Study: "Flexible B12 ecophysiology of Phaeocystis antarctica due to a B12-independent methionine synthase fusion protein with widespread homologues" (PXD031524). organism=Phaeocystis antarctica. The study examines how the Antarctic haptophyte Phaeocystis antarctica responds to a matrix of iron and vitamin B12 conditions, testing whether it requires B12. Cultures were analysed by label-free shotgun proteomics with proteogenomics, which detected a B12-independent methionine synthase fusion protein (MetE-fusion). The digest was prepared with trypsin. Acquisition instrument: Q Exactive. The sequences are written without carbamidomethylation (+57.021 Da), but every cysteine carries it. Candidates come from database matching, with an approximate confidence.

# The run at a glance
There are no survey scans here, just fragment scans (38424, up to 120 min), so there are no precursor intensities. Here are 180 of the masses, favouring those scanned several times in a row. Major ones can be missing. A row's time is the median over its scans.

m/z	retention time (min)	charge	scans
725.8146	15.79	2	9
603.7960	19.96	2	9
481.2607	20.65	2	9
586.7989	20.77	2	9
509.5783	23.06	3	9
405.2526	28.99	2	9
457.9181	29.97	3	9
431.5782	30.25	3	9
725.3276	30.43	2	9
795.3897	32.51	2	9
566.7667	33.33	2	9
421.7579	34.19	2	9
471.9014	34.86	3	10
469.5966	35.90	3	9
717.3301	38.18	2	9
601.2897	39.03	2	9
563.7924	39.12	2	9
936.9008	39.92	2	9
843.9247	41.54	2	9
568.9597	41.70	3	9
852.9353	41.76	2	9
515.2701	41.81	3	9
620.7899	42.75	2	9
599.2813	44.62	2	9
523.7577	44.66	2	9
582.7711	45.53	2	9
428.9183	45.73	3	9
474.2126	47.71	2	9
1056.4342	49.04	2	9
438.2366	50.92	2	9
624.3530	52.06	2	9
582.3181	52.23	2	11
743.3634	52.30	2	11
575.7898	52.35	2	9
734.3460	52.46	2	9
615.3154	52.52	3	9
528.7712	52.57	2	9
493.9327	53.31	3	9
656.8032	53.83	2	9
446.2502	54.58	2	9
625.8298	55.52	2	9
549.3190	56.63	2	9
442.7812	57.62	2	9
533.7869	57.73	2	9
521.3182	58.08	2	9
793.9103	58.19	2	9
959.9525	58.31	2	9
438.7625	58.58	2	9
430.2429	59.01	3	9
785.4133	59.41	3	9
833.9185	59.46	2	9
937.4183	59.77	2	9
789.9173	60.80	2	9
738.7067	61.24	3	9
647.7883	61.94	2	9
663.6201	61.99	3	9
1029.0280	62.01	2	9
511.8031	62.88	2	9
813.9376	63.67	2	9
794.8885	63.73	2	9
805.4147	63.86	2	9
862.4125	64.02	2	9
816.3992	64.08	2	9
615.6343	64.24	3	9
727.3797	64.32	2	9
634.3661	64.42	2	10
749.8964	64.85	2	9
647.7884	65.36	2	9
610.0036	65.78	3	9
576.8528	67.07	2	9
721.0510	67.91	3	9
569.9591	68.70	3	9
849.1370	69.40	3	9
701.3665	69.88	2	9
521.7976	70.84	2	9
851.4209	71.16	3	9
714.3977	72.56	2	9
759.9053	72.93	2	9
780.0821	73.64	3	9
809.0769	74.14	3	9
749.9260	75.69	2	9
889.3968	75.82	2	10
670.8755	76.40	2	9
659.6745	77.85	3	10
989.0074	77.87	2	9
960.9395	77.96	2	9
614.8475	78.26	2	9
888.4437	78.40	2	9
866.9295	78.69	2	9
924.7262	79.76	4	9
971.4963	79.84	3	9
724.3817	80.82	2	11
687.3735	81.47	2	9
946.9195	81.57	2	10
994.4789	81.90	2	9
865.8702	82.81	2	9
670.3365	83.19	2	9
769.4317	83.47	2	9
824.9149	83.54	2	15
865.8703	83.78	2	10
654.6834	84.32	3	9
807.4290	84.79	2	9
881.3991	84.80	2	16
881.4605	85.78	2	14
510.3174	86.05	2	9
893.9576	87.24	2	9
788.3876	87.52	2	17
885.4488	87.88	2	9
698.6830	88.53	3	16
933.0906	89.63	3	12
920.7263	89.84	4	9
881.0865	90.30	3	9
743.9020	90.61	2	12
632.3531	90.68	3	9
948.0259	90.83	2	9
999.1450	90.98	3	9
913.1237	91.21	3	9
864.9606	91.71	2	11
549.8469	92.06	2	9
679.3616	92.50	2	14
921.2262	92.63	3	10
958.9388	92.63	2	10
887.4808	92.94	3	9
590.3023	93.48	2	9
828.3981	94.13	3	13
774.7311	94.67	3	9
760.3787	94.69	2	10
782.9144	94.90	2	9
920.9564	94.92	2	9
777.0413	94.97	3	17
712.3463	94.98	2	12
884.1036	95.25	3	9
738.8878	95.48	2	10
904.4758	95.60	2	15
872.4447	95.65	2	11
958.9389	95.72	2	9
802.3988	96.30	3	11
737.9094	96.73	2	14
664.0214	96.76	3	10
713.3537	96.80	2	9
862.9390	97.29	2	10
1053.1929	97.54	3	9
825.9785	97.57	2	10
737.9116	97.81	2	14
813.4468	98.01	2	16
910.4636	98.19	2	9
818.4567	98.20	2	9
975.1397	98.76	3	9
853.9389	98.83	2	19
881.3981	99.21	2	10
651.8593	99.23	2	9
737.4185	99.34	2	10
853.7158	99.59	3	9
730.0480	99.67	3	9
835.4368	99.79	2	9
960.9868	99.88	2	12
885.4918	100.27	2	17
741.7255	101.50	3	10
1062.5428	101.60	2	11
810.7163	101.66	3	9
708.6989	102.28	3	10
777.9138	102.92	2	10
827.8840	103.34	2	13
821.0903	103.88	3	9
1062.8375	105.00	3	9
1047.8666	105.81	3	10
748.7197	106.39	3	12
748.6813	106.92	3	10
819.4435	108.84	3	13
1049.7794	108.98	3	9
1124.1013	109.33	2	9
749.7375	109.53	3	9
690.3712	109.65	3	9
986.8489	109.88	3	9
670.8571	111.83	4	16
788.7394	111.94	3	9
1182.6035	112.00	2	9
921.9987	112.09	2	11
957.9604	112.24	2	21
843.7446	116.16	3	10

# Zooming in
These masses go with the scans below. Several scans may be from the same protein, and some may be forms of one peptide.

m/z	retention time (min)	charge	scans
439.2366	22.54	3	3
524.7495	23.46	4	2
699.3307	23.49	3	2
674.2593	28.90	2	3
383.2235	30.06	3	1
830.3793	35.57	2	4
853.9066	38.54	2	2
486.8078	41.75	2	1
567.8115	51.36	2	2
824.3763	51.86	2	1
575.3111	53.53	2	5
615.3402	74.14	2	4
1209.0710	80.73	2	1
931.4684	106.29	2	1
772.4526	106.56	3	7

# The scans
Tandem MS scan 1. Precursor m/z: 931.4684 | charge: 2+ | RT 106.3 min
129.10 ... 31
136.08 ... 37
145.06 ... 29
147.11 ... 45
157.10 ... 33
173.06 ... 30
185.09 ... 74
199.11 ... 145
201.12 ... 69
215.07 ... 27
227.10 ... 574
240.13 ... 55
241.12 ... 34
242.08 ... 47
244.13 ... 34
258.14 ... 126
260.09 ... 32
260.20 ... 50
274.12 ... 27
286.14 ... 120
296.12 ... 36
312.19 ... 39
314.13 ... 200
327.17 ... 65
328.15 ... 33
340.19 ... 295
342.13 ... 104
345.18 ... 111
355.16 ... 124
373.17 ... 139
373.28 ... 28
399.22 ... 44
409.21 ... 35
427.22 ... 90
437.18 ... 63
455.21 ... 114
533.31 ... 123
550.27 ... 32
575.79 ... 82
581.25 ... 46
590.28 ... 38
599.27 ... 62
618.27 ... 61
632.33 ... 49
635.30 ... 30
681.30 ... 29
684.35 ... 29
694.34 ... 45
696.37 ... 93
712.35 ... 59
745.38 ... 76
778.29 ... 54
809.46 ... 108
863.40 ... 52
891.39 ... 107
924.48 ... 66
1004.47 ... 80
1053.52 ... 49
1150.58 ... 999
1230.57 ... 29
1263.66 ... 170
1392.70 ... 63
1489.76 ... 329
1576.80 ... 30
Match: N[Deamidated]GLSPELPEDLYCLIK (prob. 99%)
Protein: Small ribosomal subunit protein uS15 N-terminal domain-containing protein (PANT1444_LOCUS15265, A0A7S0HSF7)
Interpreted peaks: 129.10: y1-H2O; 136.08: immonium Y; 145.06: a2; 147.11: y1; 157.10: int SP-CO; 173.06: b2; 185.09: int SP; 199.11: int PE-CO; 201.12: int LS; 227.10: int PE; 258.14: a3; 260.20: y2; 274.12: int CL; 286.14: b3; 296.12: int SPE-H2O; 314.13: int SPE; 340.19: int PEL; 342.13: int PED; 345.18: a4; 355.16: b4-H2O; 373.17: b4; 373.28: y3; 427.22: int LSPE; 437.18: int LYC; 455.21: int LPED; 533.31: y4; 550.27: int LYCL; 575.79: y9++; 581.25: b6-H2O; 599.27: b6; 618.27: int PEDLY; 632.33: y10++; 681.30: int PELPED; 684.35: a7; 694.34: b7-H2O; 696.37: y5; 712.35: b7; 745.38: y12++; 809.46: y6; 924.48: y7; 1053.52: y8; 1150.58: y9; 1263.66: y10; 1392.70: y11; 1489.76: y12; 1576.80: y13

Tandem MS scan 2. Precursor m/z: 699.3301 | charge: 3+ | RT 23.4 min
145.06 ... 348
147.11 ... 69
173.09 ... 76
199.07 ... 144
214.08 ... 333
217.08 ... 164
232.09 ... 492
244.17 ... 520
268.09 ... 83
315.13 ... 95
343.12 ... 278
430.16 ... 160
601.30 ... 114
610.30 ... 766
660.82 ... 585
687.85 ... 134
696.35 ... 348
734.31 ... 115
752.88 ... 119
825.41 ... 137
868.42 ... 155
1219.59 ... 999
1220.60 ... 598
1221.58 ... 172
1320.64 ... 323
Match: SGSESGSIATPDDDKYNKPK (prob. 90%)
Protein: SLC41A/MgtE integral membrane domain-containing protein (PANT1444_LOCUS12293, A0A7S0HRR1)
Interpreted peaks: 145.06: b2; 147.11: y1; 173.09: int AT; 199.07: int SE-H2O; 214.08: b3-H2O; 217.08: int SE; 232.09: b3; 244.17: y2; 343.12: b4-H2O; 430.16: b5-H2O; 601.30: y10-H2O++; 610.30: y10++; 660.82: y11++; 696.35: y12++; 752.88: y13++; 868.42: y16++; 1219.59: y10; 1320.64: y11

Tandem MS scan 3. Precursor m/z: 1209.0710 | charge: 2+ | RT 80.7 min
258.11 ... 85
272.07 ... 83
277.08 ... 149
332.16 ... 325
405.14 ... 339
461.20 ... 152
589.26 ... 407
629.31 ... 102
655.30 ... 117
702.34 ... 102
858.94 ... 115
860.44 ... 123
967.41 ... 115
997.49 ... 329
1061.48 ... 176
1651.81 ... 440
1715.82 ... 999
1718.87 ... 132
Match: ALM[Oxidation]EQIPDQTNVGTISDFM[Oxidation]FK (prob. 90%)
Protein: Vesicle-fusing ATPase (PANT1444_LOCUS16954, A0A7S0F3T3)
Interpreted peaks: 258.11: int EQ; 277.08: int M[Oxidation]E; 332.16: b3; 405.14: int M[Oxidation]EQ; 461.20: b4; 589.26: b5; 655.30: int PDQTNV; 702.34: b6; 997.49: y9-CH4SO; 1061.48: y9

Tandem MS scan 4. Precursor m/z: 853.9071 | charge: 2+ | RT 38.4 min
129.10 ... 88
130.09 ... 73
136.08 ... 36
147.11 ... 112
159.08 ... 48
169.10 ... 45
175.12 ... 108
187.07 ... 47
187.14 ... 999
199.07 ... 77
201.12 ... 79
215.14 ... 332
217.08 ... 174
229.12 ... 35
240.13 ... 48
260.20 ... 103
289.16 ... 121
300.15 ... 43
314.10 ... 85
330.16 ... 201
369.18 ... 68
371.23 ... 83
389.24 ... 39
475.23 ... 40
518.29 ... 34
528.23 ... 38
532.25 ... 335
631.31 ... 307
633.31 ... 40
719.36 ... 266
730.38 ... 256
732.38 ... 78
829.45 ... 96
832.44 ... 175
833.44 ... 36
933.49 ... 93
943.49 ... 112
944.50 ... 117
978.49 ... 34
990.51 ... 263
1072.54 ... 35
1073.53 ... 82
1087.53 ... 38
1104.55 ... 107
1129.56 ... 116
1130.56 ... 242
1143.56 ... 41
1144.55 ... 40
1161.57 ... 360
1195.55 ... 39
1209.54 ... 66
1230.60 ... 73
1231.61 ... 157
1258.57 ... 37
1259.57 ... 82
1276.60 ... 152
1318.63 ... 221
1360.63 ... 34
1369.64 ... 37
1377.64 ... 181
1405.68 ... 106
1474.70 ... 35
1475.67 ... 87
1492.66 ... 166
Match: TLDTDGNGTLSNEELK (prob. 99%)
Protein: EF-hand domain-containing protein (PANT1444_LOCUS6146, A0A7S0EAM5)
Interpreted peaks: 129.10: y1-H2O; 130.09: y1-NH3; 147.11: y1; 159.08: int GT; 187.14: a2; 199.07: int DT-H2O; 201.12: int LS; 215.14: b2; 217.08: int DT; 229.12: int LD; 260.20: y2; 330.16: b3; 371.23: y3-H2O; 389.24: y3; 528.23: b5-H2O; 719.36: y6; 832.44: y7; 933.49: y8; 990.51: y9; 1104.55: y10; 1143.56: y11-H2O; 1144.55: y11-NH3; 1161.57: y11; 1259.57: y12-NH3; 1276.60: y12; 1360.63: y13-NH3; 1377.64: y13; 1492.66: y14

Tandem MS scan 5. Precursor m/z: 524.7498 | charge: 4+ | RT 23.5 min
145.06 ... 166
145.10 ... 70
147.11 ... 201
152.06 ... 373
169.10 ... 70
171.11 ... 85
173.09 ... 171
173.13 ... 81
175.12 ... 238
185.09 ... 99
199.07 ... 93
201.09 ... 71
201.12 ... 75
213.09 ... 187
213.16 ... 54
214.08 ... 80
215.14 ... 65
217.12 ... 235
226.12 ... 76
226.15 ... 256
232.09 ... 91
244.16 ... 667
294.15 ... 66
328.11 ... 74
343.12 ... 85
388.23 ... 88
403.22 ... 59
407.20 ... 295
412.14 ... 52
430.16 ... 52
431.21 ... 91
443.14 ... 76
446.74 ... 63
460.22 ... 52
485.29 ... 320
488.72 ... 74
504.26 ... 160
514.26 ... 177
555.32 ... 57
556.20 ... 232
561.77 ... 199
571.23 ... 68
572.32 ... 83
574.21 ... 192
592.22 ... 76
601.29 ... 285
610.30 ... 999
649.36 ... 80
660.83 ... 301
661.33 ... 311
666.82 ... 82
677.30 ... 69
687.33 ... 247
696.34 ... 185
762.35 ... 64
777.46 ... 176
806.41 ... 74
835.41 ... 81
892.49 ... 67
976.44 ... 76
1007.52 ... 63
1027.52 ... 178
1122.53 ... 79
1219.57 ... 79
The same neutral mass as scan 2, at another charge and at about the same time. Recurring here: scan 2's b2, b3, y1, y2, y10++, y11++ and y12++.
Match: SGSESGSIATPDDDKYNKPK (prob. 99%)
Protein: SLC41A/MgtE integral membrane domain-containing protein (PANT1444_LOCUS12293, A0A7S0HRR1)
Interpreted peaks: 145.06: b2; 145.10: int AT-CO; 147.11: y1; 173.09: int AT; 173.13: int SI-CO; 185.09: int PD-CO; 201.12: int SI; 213.09: int PD; 214.08: b3-H2O; 226.15: y2-H2O; 232.09: b3; 244.16: y2; 328.11: int PDD; 343.12: b4-H2O; 407.20: y10+++; 430.16: b5-H2O; 443.14: int PDDD; 446.74: y7++; 504.26: y8++; 561.77: y9++; 574.21: b7-H2O; 592.22: b7; 601.29: y10-H2O++; 610.30: y10++; 649.36: y5; 660.83: y11++; 661.33: y11++ 13C; 687.33: y12-H2O++; 696.34: y12++; 777.46: y6; 892.49: y7; 1007.52: y8; 1122.53: y9

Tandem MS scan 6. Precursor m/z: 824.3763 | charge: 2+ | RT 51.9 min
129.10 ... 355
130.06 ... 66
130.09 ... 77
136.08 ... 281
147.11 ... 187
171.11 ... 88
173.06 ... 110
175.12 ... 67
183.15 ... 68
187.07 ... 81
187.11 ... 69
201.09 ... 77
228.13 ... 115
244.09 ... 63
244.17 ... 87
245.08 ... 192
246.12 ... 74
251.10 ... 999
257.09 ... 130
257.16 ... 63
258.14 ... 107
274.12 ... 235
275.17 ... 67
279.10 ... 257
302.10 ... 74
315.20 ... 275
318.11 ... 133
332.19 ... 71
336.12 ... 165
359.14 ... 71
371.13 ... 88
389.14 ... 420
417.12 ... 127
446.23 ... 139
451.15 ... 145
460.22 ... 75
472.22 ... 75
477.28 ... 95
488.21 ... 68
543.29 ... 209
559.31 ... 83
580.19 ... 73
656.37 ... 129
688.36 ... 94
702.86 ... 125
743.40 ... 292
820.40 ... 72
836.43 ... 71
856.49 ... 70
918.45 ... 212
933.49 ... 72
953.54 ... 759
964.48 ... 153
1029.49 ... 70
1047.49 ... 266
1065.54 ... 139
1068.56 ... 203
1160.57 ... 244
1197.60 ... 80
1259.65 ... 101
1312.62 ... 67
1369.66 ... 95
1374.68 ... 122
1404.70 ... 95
Match: DYGDEDPLSINNPAK (prob. 99%)
Protein: Eukaryotic translation initiation factor 3 subunit D (PANT1444_LOCUS5064, A0A7S0E7X4)
Interpreted peaks: 129.10: y1-H2O; 130.09: y1-NH3; 136.08: immonium Y; 147.11: y1; 173.06: int GD; 228.13: int IN; 245.08: int DE; 251.10: a2; 279.10: b2; 302.10: int GDE; 315.20: y3; 318.11: b3-H2O; 336.12: b3; 417.12: int GDED; 451.15: b4; 477.28: y9++; 543.29: y5; 580.19: b5; 656.37: y6; 743.40: y7; 856.49: y8; 953.54: y9; 1068.56: y10; 1197.60: y11; 1312.62: y12; 1369.66: y13

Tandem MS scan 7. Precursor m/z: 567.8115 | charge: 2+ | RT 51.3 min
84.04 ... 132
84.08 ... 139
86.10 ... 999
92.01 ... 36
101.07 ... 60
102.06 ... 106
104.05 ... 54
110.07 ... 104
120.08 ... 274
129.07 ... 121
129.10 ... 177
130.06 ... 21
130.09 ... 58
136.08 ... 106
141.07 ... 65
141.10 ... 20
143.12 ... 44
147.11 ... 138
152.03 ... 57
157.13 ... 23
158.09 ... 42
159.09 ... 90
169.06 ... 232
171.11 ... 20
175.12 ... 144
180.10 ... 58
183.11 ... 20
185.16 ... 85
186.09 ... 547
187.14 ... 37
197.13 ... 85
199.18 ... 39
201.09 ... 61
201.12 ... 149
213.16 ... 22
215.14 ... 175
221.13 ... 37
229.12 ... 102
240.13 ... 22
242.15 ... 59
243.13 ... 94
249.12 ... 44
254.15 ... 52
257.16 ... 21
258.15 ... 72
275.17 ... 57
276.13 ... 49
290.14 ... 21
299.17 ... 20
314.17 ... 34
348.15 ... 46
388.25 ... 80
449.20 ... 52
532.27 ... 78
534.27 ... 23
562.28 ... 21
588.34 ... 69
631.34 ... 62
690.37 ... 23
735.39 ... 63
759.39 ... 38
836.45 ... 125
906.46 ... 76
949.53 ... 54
Match: GQITFAELQK (prob. 99%)
Protein: Eukaryotic translation initiation factor 3 subunit D (PANT1444_LOCUS5064, A0A7S0E7X4)
Interpreted peaks: 84.04: immonium E-H2O; 84.08: immonium K-NH3; 86.10: immonium L/I; 101.07: immonium Q; 102.06: immonium E; 120.08: immonium F; 129.10: y1-H2O; 130.09: y1-NH3; 147.11: y1; 158.09: a2; 169.06: b2-NH3; 186.09: b2; 187.14: int IT-CO; 197.13: int IT-H2O; 201.09: int AE; 215.14: int IT; 221.13: int TF-CO; 242.15: int QI; 243.13: int EL; 249.12: int TF; 257.16: y2-H2O; 258.15: y2-NH3; 275.17: y2; 299.17: b3; 314.17: int AEL; 348.15: int FAE; 388.25: y3; 449.20: int TFAE; 588.34: y5; 735.39: y6; 836.45: y7; 949.53: y8

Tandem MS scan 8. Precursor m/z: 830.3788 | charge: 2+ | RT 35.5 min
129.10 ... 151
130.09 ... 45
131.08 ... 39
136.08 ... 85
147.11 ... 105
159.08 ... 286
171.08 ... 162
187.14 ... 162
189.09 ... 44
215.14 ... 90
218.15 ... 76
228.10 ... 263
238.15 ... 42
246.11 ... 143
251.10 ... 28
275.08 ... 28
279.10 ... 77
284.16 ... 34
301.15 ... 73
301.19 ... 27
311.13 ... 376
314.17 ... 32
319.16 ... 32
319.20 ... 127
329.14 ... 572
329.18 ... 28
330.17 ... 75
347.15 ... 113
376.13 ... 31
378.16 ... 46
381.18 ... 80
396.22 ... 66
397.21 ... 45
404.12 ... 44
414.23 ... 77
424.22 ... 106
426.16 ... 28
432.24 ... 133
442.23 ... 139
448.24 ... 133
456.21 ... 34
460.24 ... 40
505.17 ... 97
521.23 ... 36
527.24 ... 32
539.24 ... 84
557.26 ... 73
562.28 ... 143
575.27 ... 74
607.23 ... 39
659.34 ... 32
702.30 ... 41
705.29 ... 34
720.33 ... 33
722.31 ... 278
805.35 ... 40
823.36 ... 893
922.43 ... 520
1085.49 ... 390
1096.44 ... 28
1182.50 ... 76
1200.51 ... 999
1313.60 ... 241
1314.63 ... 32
Match: TGSTIDYVTCNETAK (prob. 99%)
Protein: Eukaryotic translation initiation factor 3 subunit D (PANT1444_LOCUS5064, A0A7S0E7X4)
Interpreted peaks: 129.10: y1-H2O; 130.09: y1-NH3; 131.08: a2; 136.08: immonium Y; 147.11: y1; 159.08: b2; 171.08: int ST-H2O; 187.14: int TI-CO; 189.09: int ST; 215.14: int TI; 218.15: y2; 228.10: b3-H2O; 246.11: b3; 251.10: int DY-CO; 275.08: int CN; 279.10: int DY; 301.19: y3-H2O; 319.16: a4; 319.20: y3; 329.14: b4-H2O; 330.17: int TID; 347.15: b4; 376.13: int TCN; 378.16: int DYV; 404.12: int CNE; 432.24: a5; 442.23: b5-H2O; 448.24: y4; 460.24: b5; 505.17: int TCNE; 557.26: b6-H2O; 562.28: y5; 575.27: b6; 705.29: y6-NH3; 722.31: y6; 805.35: y7-H2O; 823.36: y7; 922.43: y8; 1085.49: y9; 1182.50: y10-H2O; 1200.51: y10; 1313.60: y11

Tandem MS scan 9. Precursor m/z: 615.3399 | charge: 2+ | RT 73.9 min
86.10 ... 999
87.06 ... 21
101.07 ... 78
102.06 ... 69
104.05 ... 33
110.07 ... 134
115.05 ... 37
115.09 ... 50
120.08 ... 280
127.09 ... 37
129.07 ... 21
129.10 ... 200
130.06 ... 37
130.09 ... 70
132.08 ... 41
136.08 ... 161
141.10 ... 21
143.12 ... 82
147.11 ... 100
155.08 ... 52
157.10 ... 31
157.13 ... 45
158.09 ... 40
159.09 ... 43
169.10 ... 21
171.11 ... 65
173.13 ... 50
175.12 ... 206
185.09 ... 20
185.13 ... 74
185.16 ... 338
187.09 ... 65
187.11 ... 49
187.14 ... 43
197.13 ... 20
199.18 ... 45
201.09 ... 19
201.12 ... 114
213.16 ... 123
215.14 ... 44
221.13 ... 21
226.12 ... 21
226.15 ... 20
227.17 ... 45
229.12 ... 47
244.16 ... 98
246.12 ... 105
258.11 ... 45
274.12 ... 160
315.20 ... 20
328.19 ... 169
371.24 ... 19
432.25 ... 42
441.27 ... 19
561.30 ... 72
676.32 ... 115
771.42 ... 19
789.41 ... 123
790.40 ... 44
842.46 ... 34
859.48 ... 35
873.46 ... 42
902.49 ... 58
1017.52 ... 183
Match: IVDRAMQQLR (prob. 70%)
Protein: ABC transporter domain-containing protein (PANT1444_LOCUS7883, A0A7S0EGL6), if the peptide is right
Interpreted peaks: 86.10: immonium L/I; 101.07: immonium Q; 104.05: immonium M; 158.09: y1-NH3; 175.12: y1; 185.16: a2; 213.16: b2; 328.19: b3; 902.49: y7; 1017.52: y8

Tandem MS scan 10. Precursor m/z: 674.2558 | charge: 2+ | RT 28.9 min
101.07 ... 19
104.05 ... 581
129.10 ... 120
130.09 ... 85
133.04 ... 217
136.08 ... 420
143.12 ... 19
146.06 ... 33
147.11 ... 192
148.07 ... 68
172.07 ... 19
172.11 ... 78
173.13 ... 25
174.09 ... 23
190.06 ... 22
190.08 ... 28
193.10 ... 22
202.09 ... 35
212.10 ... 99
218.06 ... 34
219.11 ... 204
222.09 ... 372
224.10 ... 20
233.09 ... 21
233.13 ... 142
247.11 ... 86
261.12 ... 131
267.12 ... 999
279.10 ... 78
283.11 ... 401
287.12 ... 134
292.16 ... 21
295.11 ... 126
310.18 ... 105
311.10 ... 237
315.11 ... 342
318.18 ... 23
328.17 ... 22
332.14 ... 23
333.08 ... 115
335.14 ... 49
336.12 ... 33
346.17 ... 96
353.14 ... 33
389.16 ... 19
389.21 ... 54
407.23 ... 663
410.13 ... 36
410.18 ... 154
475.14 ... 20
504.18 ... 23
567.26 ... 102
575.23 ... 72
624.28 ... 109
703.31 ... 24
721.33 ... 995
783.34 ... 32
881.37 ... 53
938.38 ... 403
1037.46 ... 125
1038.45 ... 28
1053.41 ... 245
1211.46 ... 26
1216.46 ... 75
Match: MYDGCPGCPYK (prob. 90%)
Protein: Uncharacterized protein (PANT1444_LOCUS1775, A0A7S0H741)
Interpreted peaks: 104.05: immonium M; 129.10: y1-H2O; 130.09: y1-NH3; 133.04: immonium C(cam); 136.08: immonium Y; 147.11: y1; 190.06: int GC-CO; 218.06: int GC; 233.13: int PY-CO; 261.12: int PY; 267.12: a2; 279.10: int YD; 292.16: y2-H2O; 295.11: b2; 310.18: y2; 315.11: int GCP; 333.08: int DGC; 336.12: int YDG; 389.21: y3-H2O; 407.23: y3; 475.14: int CPGC; 567.26: y4; 575.23: int PGCPY; 624.28: y5; 721.33: y6; 881.37: y7; 938.38: y8; 1053.41: y9; 1216.46: y10

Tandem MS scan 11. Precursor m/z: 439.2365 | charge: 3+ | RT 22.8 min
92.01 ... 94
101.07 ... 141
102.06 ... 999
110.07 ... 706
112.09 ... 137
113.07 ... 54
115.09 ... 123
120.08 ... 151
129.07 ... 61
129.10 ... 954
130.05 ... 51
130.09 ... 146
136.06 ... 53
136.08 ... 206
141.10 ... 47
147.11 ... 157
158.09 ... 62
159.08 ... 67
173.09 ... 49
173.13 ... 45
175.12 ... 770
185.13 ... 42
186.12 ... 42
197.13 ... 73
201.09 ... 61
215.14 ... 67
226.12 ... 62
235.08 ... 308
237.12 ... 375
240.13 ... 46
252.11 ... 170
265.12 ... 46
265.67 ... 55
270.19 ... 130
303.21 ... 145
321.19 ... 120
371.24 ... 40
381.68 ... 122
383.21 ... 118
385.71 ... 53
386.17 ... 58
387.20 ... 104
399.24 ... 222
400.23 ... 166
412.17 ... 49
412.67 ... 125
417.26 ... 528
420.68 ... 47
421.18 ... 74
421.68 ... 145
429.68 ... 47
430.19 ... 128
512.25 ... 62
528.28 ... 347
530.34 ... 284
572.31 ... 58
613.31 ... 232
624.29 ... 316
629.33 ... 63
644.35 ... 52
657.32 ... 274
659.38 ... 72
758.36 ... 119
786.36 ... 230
Match: RIEEEEINKR (prob. 99%)
Protein: Vesicle-fusing ATPase (PANT1444_LOCUS16954, A0A7S0F3T3)
Interpreted peaks: 102.06: immonium E; 112.09: immonium R-NH3; 158.09: y1-NH3; 175.12: y1; 265.67: y4++; 270.19: b2; 303.21: y2; 321.19: y5-H2O++; 371.24: a3; 385.71: y6-H2O++; 387.20: y9+++; 399.24: b3; 400.23: y3-NH3; 417.26: y3; 528.28: b4; 530.34: y4; 629.33: a5; 657.32: b5; 659.38: y5; 758.36: a6; 786.36: b6

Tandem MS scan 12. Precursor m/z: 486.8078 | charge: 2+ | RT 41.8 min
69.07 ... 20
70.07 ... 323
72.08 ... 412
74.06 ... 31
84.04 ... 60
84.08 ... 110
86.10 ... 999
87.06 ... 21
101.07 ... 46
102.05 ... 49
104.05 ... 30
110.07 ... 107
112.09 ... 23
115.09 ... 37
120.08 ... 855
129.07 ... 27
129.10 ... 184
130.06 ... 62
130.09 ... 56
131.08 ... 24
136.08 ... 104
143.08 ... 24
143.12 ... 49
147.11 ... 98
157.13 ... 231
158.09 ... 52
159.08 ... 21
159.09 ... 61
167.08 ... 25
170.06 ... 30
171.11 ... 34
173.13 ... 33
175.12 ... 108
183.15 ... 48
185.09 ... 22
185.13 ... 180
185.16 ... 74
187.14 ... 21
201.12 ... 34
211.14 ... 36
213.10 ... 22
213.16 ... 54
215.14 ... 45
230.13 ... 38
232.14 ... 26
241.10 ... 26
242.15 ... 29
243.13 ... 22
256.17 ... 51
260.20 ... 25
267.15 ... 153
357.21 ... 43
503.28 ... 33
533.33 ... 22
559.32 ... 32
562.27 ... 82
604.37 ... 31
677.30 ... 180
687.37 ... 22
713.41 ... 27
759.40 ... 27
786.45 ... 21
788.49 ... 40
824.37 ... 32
Match: IAALATTALK (prob. 99%)
Protein: ABM domain-containing protein (PANT1444_LOCUS20300, A0A7S0I401)
Interpreted peaks: 74.06: immonium T; 84.08: immonium K-NH3; 86.10: immonium L/I; 129.10: y1-H2O; 130.09: y1-NH3; 147.11: y1; 157.13: a2; 185.13: b2; 256.17: b3; 260.20: y2; 357.21: int ALAT; 533.33: y5; 604.37: y6; 713.41: b8; 788.49: y8

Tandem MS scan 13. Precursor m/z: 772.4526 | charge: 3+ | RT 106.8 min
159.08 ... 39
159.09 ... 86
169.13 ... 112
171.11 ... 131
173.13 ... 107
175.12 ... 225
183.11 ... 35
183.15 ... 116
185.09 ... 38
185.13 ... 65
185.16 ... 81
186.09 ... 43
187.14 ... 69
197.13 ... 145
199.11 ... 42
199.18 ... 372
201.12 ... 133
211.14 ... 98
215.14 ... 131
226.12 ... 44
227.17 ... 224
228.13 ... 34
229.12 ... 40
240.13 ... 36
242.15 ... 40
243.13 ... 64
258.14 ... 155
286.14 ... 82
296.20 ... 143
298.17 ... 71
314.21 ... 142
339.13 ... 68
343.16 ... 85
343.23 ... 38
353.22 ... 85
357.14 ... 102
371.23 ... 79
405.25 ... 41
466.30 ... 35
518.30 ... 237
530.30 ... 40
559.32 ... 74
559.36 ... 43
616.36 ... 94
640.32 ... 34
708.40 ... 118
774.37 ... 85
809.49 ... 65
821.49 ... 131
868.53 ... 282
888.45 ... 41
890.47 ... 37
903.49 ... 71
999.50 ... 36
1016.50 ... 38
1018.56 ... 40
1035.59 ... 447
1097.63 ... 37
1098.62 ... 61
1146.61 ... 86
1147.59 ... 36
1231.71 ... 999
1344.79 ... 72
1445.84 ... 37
Match: IPAAVGGAALVGQLTQPLVVGLDR (prob. 90%)
Protein: Uncharacterized protein (PANT1444_LOCUS17180, A0A7S0F7V9)
Interpreted peaks: 175.12: y1; 183.15: a2; 211.14: b2; 353.22: b4; 559.32: y5; 708.40: b9; 821.49: b10; 868.53: y8; 1097.63: y10

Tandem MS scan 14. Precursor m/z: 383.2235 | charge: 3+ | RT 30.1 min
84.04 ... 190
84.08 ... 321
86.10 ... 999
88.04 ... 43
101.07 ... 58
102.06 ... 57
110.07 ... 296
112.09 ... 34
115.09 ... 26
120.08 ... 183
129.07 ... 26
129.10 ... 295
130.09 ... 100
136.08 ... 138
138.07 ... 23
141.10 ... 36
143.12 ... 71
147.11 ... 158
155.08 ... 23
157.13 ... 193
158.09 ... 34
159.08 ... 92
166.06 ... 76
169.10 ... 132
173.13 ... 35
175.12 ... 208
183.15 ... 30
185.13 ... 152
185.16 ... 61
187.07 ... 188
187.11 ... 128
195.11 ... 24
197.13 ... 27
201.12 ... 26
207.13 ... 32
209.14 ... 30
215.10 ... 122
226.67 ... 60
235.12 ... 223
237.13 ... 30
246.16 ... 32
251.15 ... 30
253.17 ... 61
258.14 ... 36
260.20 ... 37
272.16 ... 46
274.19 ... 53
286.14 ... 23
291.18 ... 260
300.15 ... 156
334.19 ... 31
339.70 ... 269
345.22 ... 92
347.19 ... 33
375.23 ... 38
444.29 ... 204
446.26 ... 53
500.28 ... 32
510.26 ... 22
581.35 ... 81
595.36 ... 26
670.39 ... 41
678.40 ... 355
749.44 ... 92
Match: VDALAPHVVAR (prob. 99%)
Protein: EF-hand domain-containing protein (PANT1444_LOCUS6146, A0A7S0EAM5)
Interpreted peaks: 86.10: immonium L/I; 88.04: immonium D; 110.07: immonium H; 112.09: immonium R-NH3; 141.10: int AP-CO; 157.13: int AL-CO; 158.09: y1-NH3; 159.08: int DA-CO; 169.10: int AP; 175.12: y1; 185.13: int AL; 187.07: int DA; 187.11: a2; 209.14: int HV-CO; 215.10: b2; 235.12: int PH; 237.13: int HV; 246.16: y2; 258.14: a3; 286.14: b3; 291.18: y5++; 300.15: int DAL; 334.19: int PHV; 339.70: y6++; 345.22: y3; 375.23: y7++; 444.29: y4; 581.35: y5; 678.40: y6; 749.44: y7

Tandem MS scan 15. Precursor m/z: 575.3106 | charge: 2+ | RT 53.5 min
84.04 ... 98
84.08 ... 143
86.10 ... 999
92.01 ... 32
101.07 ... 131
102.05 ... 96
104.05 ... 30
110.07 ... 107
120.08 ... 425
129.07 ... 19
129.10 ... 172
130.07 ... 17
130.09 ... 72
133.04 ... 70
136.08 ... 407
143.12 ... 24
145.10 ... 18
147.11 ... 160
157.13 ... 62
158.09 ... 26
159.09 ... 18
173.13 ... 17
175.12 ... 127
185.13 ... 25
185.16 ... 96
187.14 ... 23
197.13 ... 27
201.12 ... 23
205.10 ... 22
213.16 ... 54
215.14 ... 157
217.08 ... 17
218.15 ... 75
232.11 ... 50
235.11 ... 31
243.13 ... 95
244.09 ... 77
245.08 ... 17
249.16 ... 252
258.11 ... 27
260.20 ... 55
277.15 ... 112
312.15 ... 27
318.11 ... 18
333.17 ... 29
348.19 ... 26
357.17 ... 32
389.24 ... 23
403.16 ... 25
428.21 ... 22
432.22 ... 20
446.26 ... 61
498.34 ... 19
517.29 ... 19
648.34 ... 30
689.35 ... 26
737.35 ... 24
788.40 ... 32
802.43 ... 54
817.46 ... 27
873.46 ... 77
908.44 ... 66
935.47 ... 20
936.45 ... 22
Match: LYALNEIDAK (prob. 99%)
Protein: Eukaryotic translation initiation factor 3 subunit D (PANT1444_LOCUS5064, A0A7S0E7X4)
Interpreted peaks: 84.04: immonium E-H2O; 84.08: immonium K-NH3; 86.10: immonium L/I; 102.05: immonium E; 129.10: y1-H2O; 130.09: y1-NH3; 136.08: immonium Y; 147.11: y1; 157.13: int AL-CO; 185.13: int AL; 201.12: y2-NH3; 215.14: int EI-CO; 218.15: y2; 235.11: int YA; 243.13: int EI; 244.09: int NE; 249.16: a2; 277.15: b2; 333.17: y3; 348.19: b3; 357.17: int LNE; 428.21: int ALNE; 446.26: y4; 689.35: y6; 802.43: y7; 817.46: b7; 873.46: y8

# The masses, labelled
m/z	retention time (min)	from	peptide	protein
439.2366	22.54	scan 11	RIEEEEINKR	Vesicle-fusing ATPase (A0A7S0F3T3)
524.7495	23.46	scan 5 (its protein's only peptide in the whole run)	SGSESGSIATPDDDKYNKPK	SLC41A/MgtE integral membrane domain-containing protein (A0A7S0HRR1) (rests on one peptide)
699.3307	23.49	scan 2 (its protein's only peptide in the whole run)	SGSESGSIATPDDDKYNKPK	SLC41A/MgtE integral membrane domain-containing protein (A0A7S0HRR1) (rests on one peptide)
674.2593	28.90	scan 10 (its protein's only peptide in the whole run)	MYDGCPGCPYK	Uncharacterized protein (A0A7S0H741) (rests on one peptide)
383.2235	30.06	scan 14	VDALAPHVVAR	EF-hand domain-containing protein (A0A7S0EAM5)
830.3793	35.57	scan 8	TGSTIDYVTCNETAK	Eukaryotic translation initiation factor 3 subunit D (A0A7S0E7X4)
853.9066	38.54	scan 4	TLDTDGNGTLSNEELK	EF-hand domain-containing protein (A0A7S0EAM5)
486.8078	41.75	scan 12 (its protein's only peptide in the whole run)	IAALATTALK	ABM domain-containing protein (A0A7S0I401) (rests on one peptide)
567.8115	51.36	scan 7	GQITFAELQK	Eukaryotic translation initiation factor 3 subunit D (A0A7S0E7X4)
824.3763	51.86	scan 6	DYGDEDPLSINNPAK	Eukaryotic translation initiation factor 3 subunit D (A0A7S0E7X4)
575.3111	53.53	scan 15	LYALNEIDAK	Eukaryotic translation initiation factor 3 subunit D (A0A7S0E7X4)
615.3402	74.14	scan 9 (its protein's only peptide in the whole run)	IVDRAMQQLR (uncertain)	ABC transporter domain-containing protein (A0A7S0EGL6), if the peptide is right (rests on one peptide)
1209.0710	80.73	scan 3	ALM[Oxidation]EQIPDQTNVGTISDFM[Oxidation]FK	Vesicle-fusing ATPase (A0A7S0F3T3)
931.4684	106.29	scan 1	N[Deamidated]GLSPELPEDLYCLIK	Small ribosomal subunit protein uS15 N-terminal domain-containing protein (A0A7S0HSF7)
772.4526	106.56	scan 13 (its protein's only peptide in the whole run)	IPAAVGGAALVGQLTQPLVVGLDR	Uncharacterized protein (A0A7S0F7V9) (rests on one peptide)

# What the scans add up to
- Scans 3 and 11: 2 peptides of Vesicle-fusing ATPase (PANT1444_LOCUS16954, A0A7S0F3T3). These scans cover residues 89-98 and 114-134 of its 209 residues.
- Scans 4 and 14: 2 peptides of EF-hand domain-containing protein (PANT1444_LOCUS6146, A0A7S0EAM5). These scans cover residues 56-71 and 80-90 of its 187 residues.
- Scans 6, 7, 8 and 15: 4 peptides of Eukaryotic translation initiation factor 3 subunit D (PANT1444_LOCUS5064, A0A7S0E7X4). These scans cover residues 194-203, 310-339 and 435-444 of its 588 residues.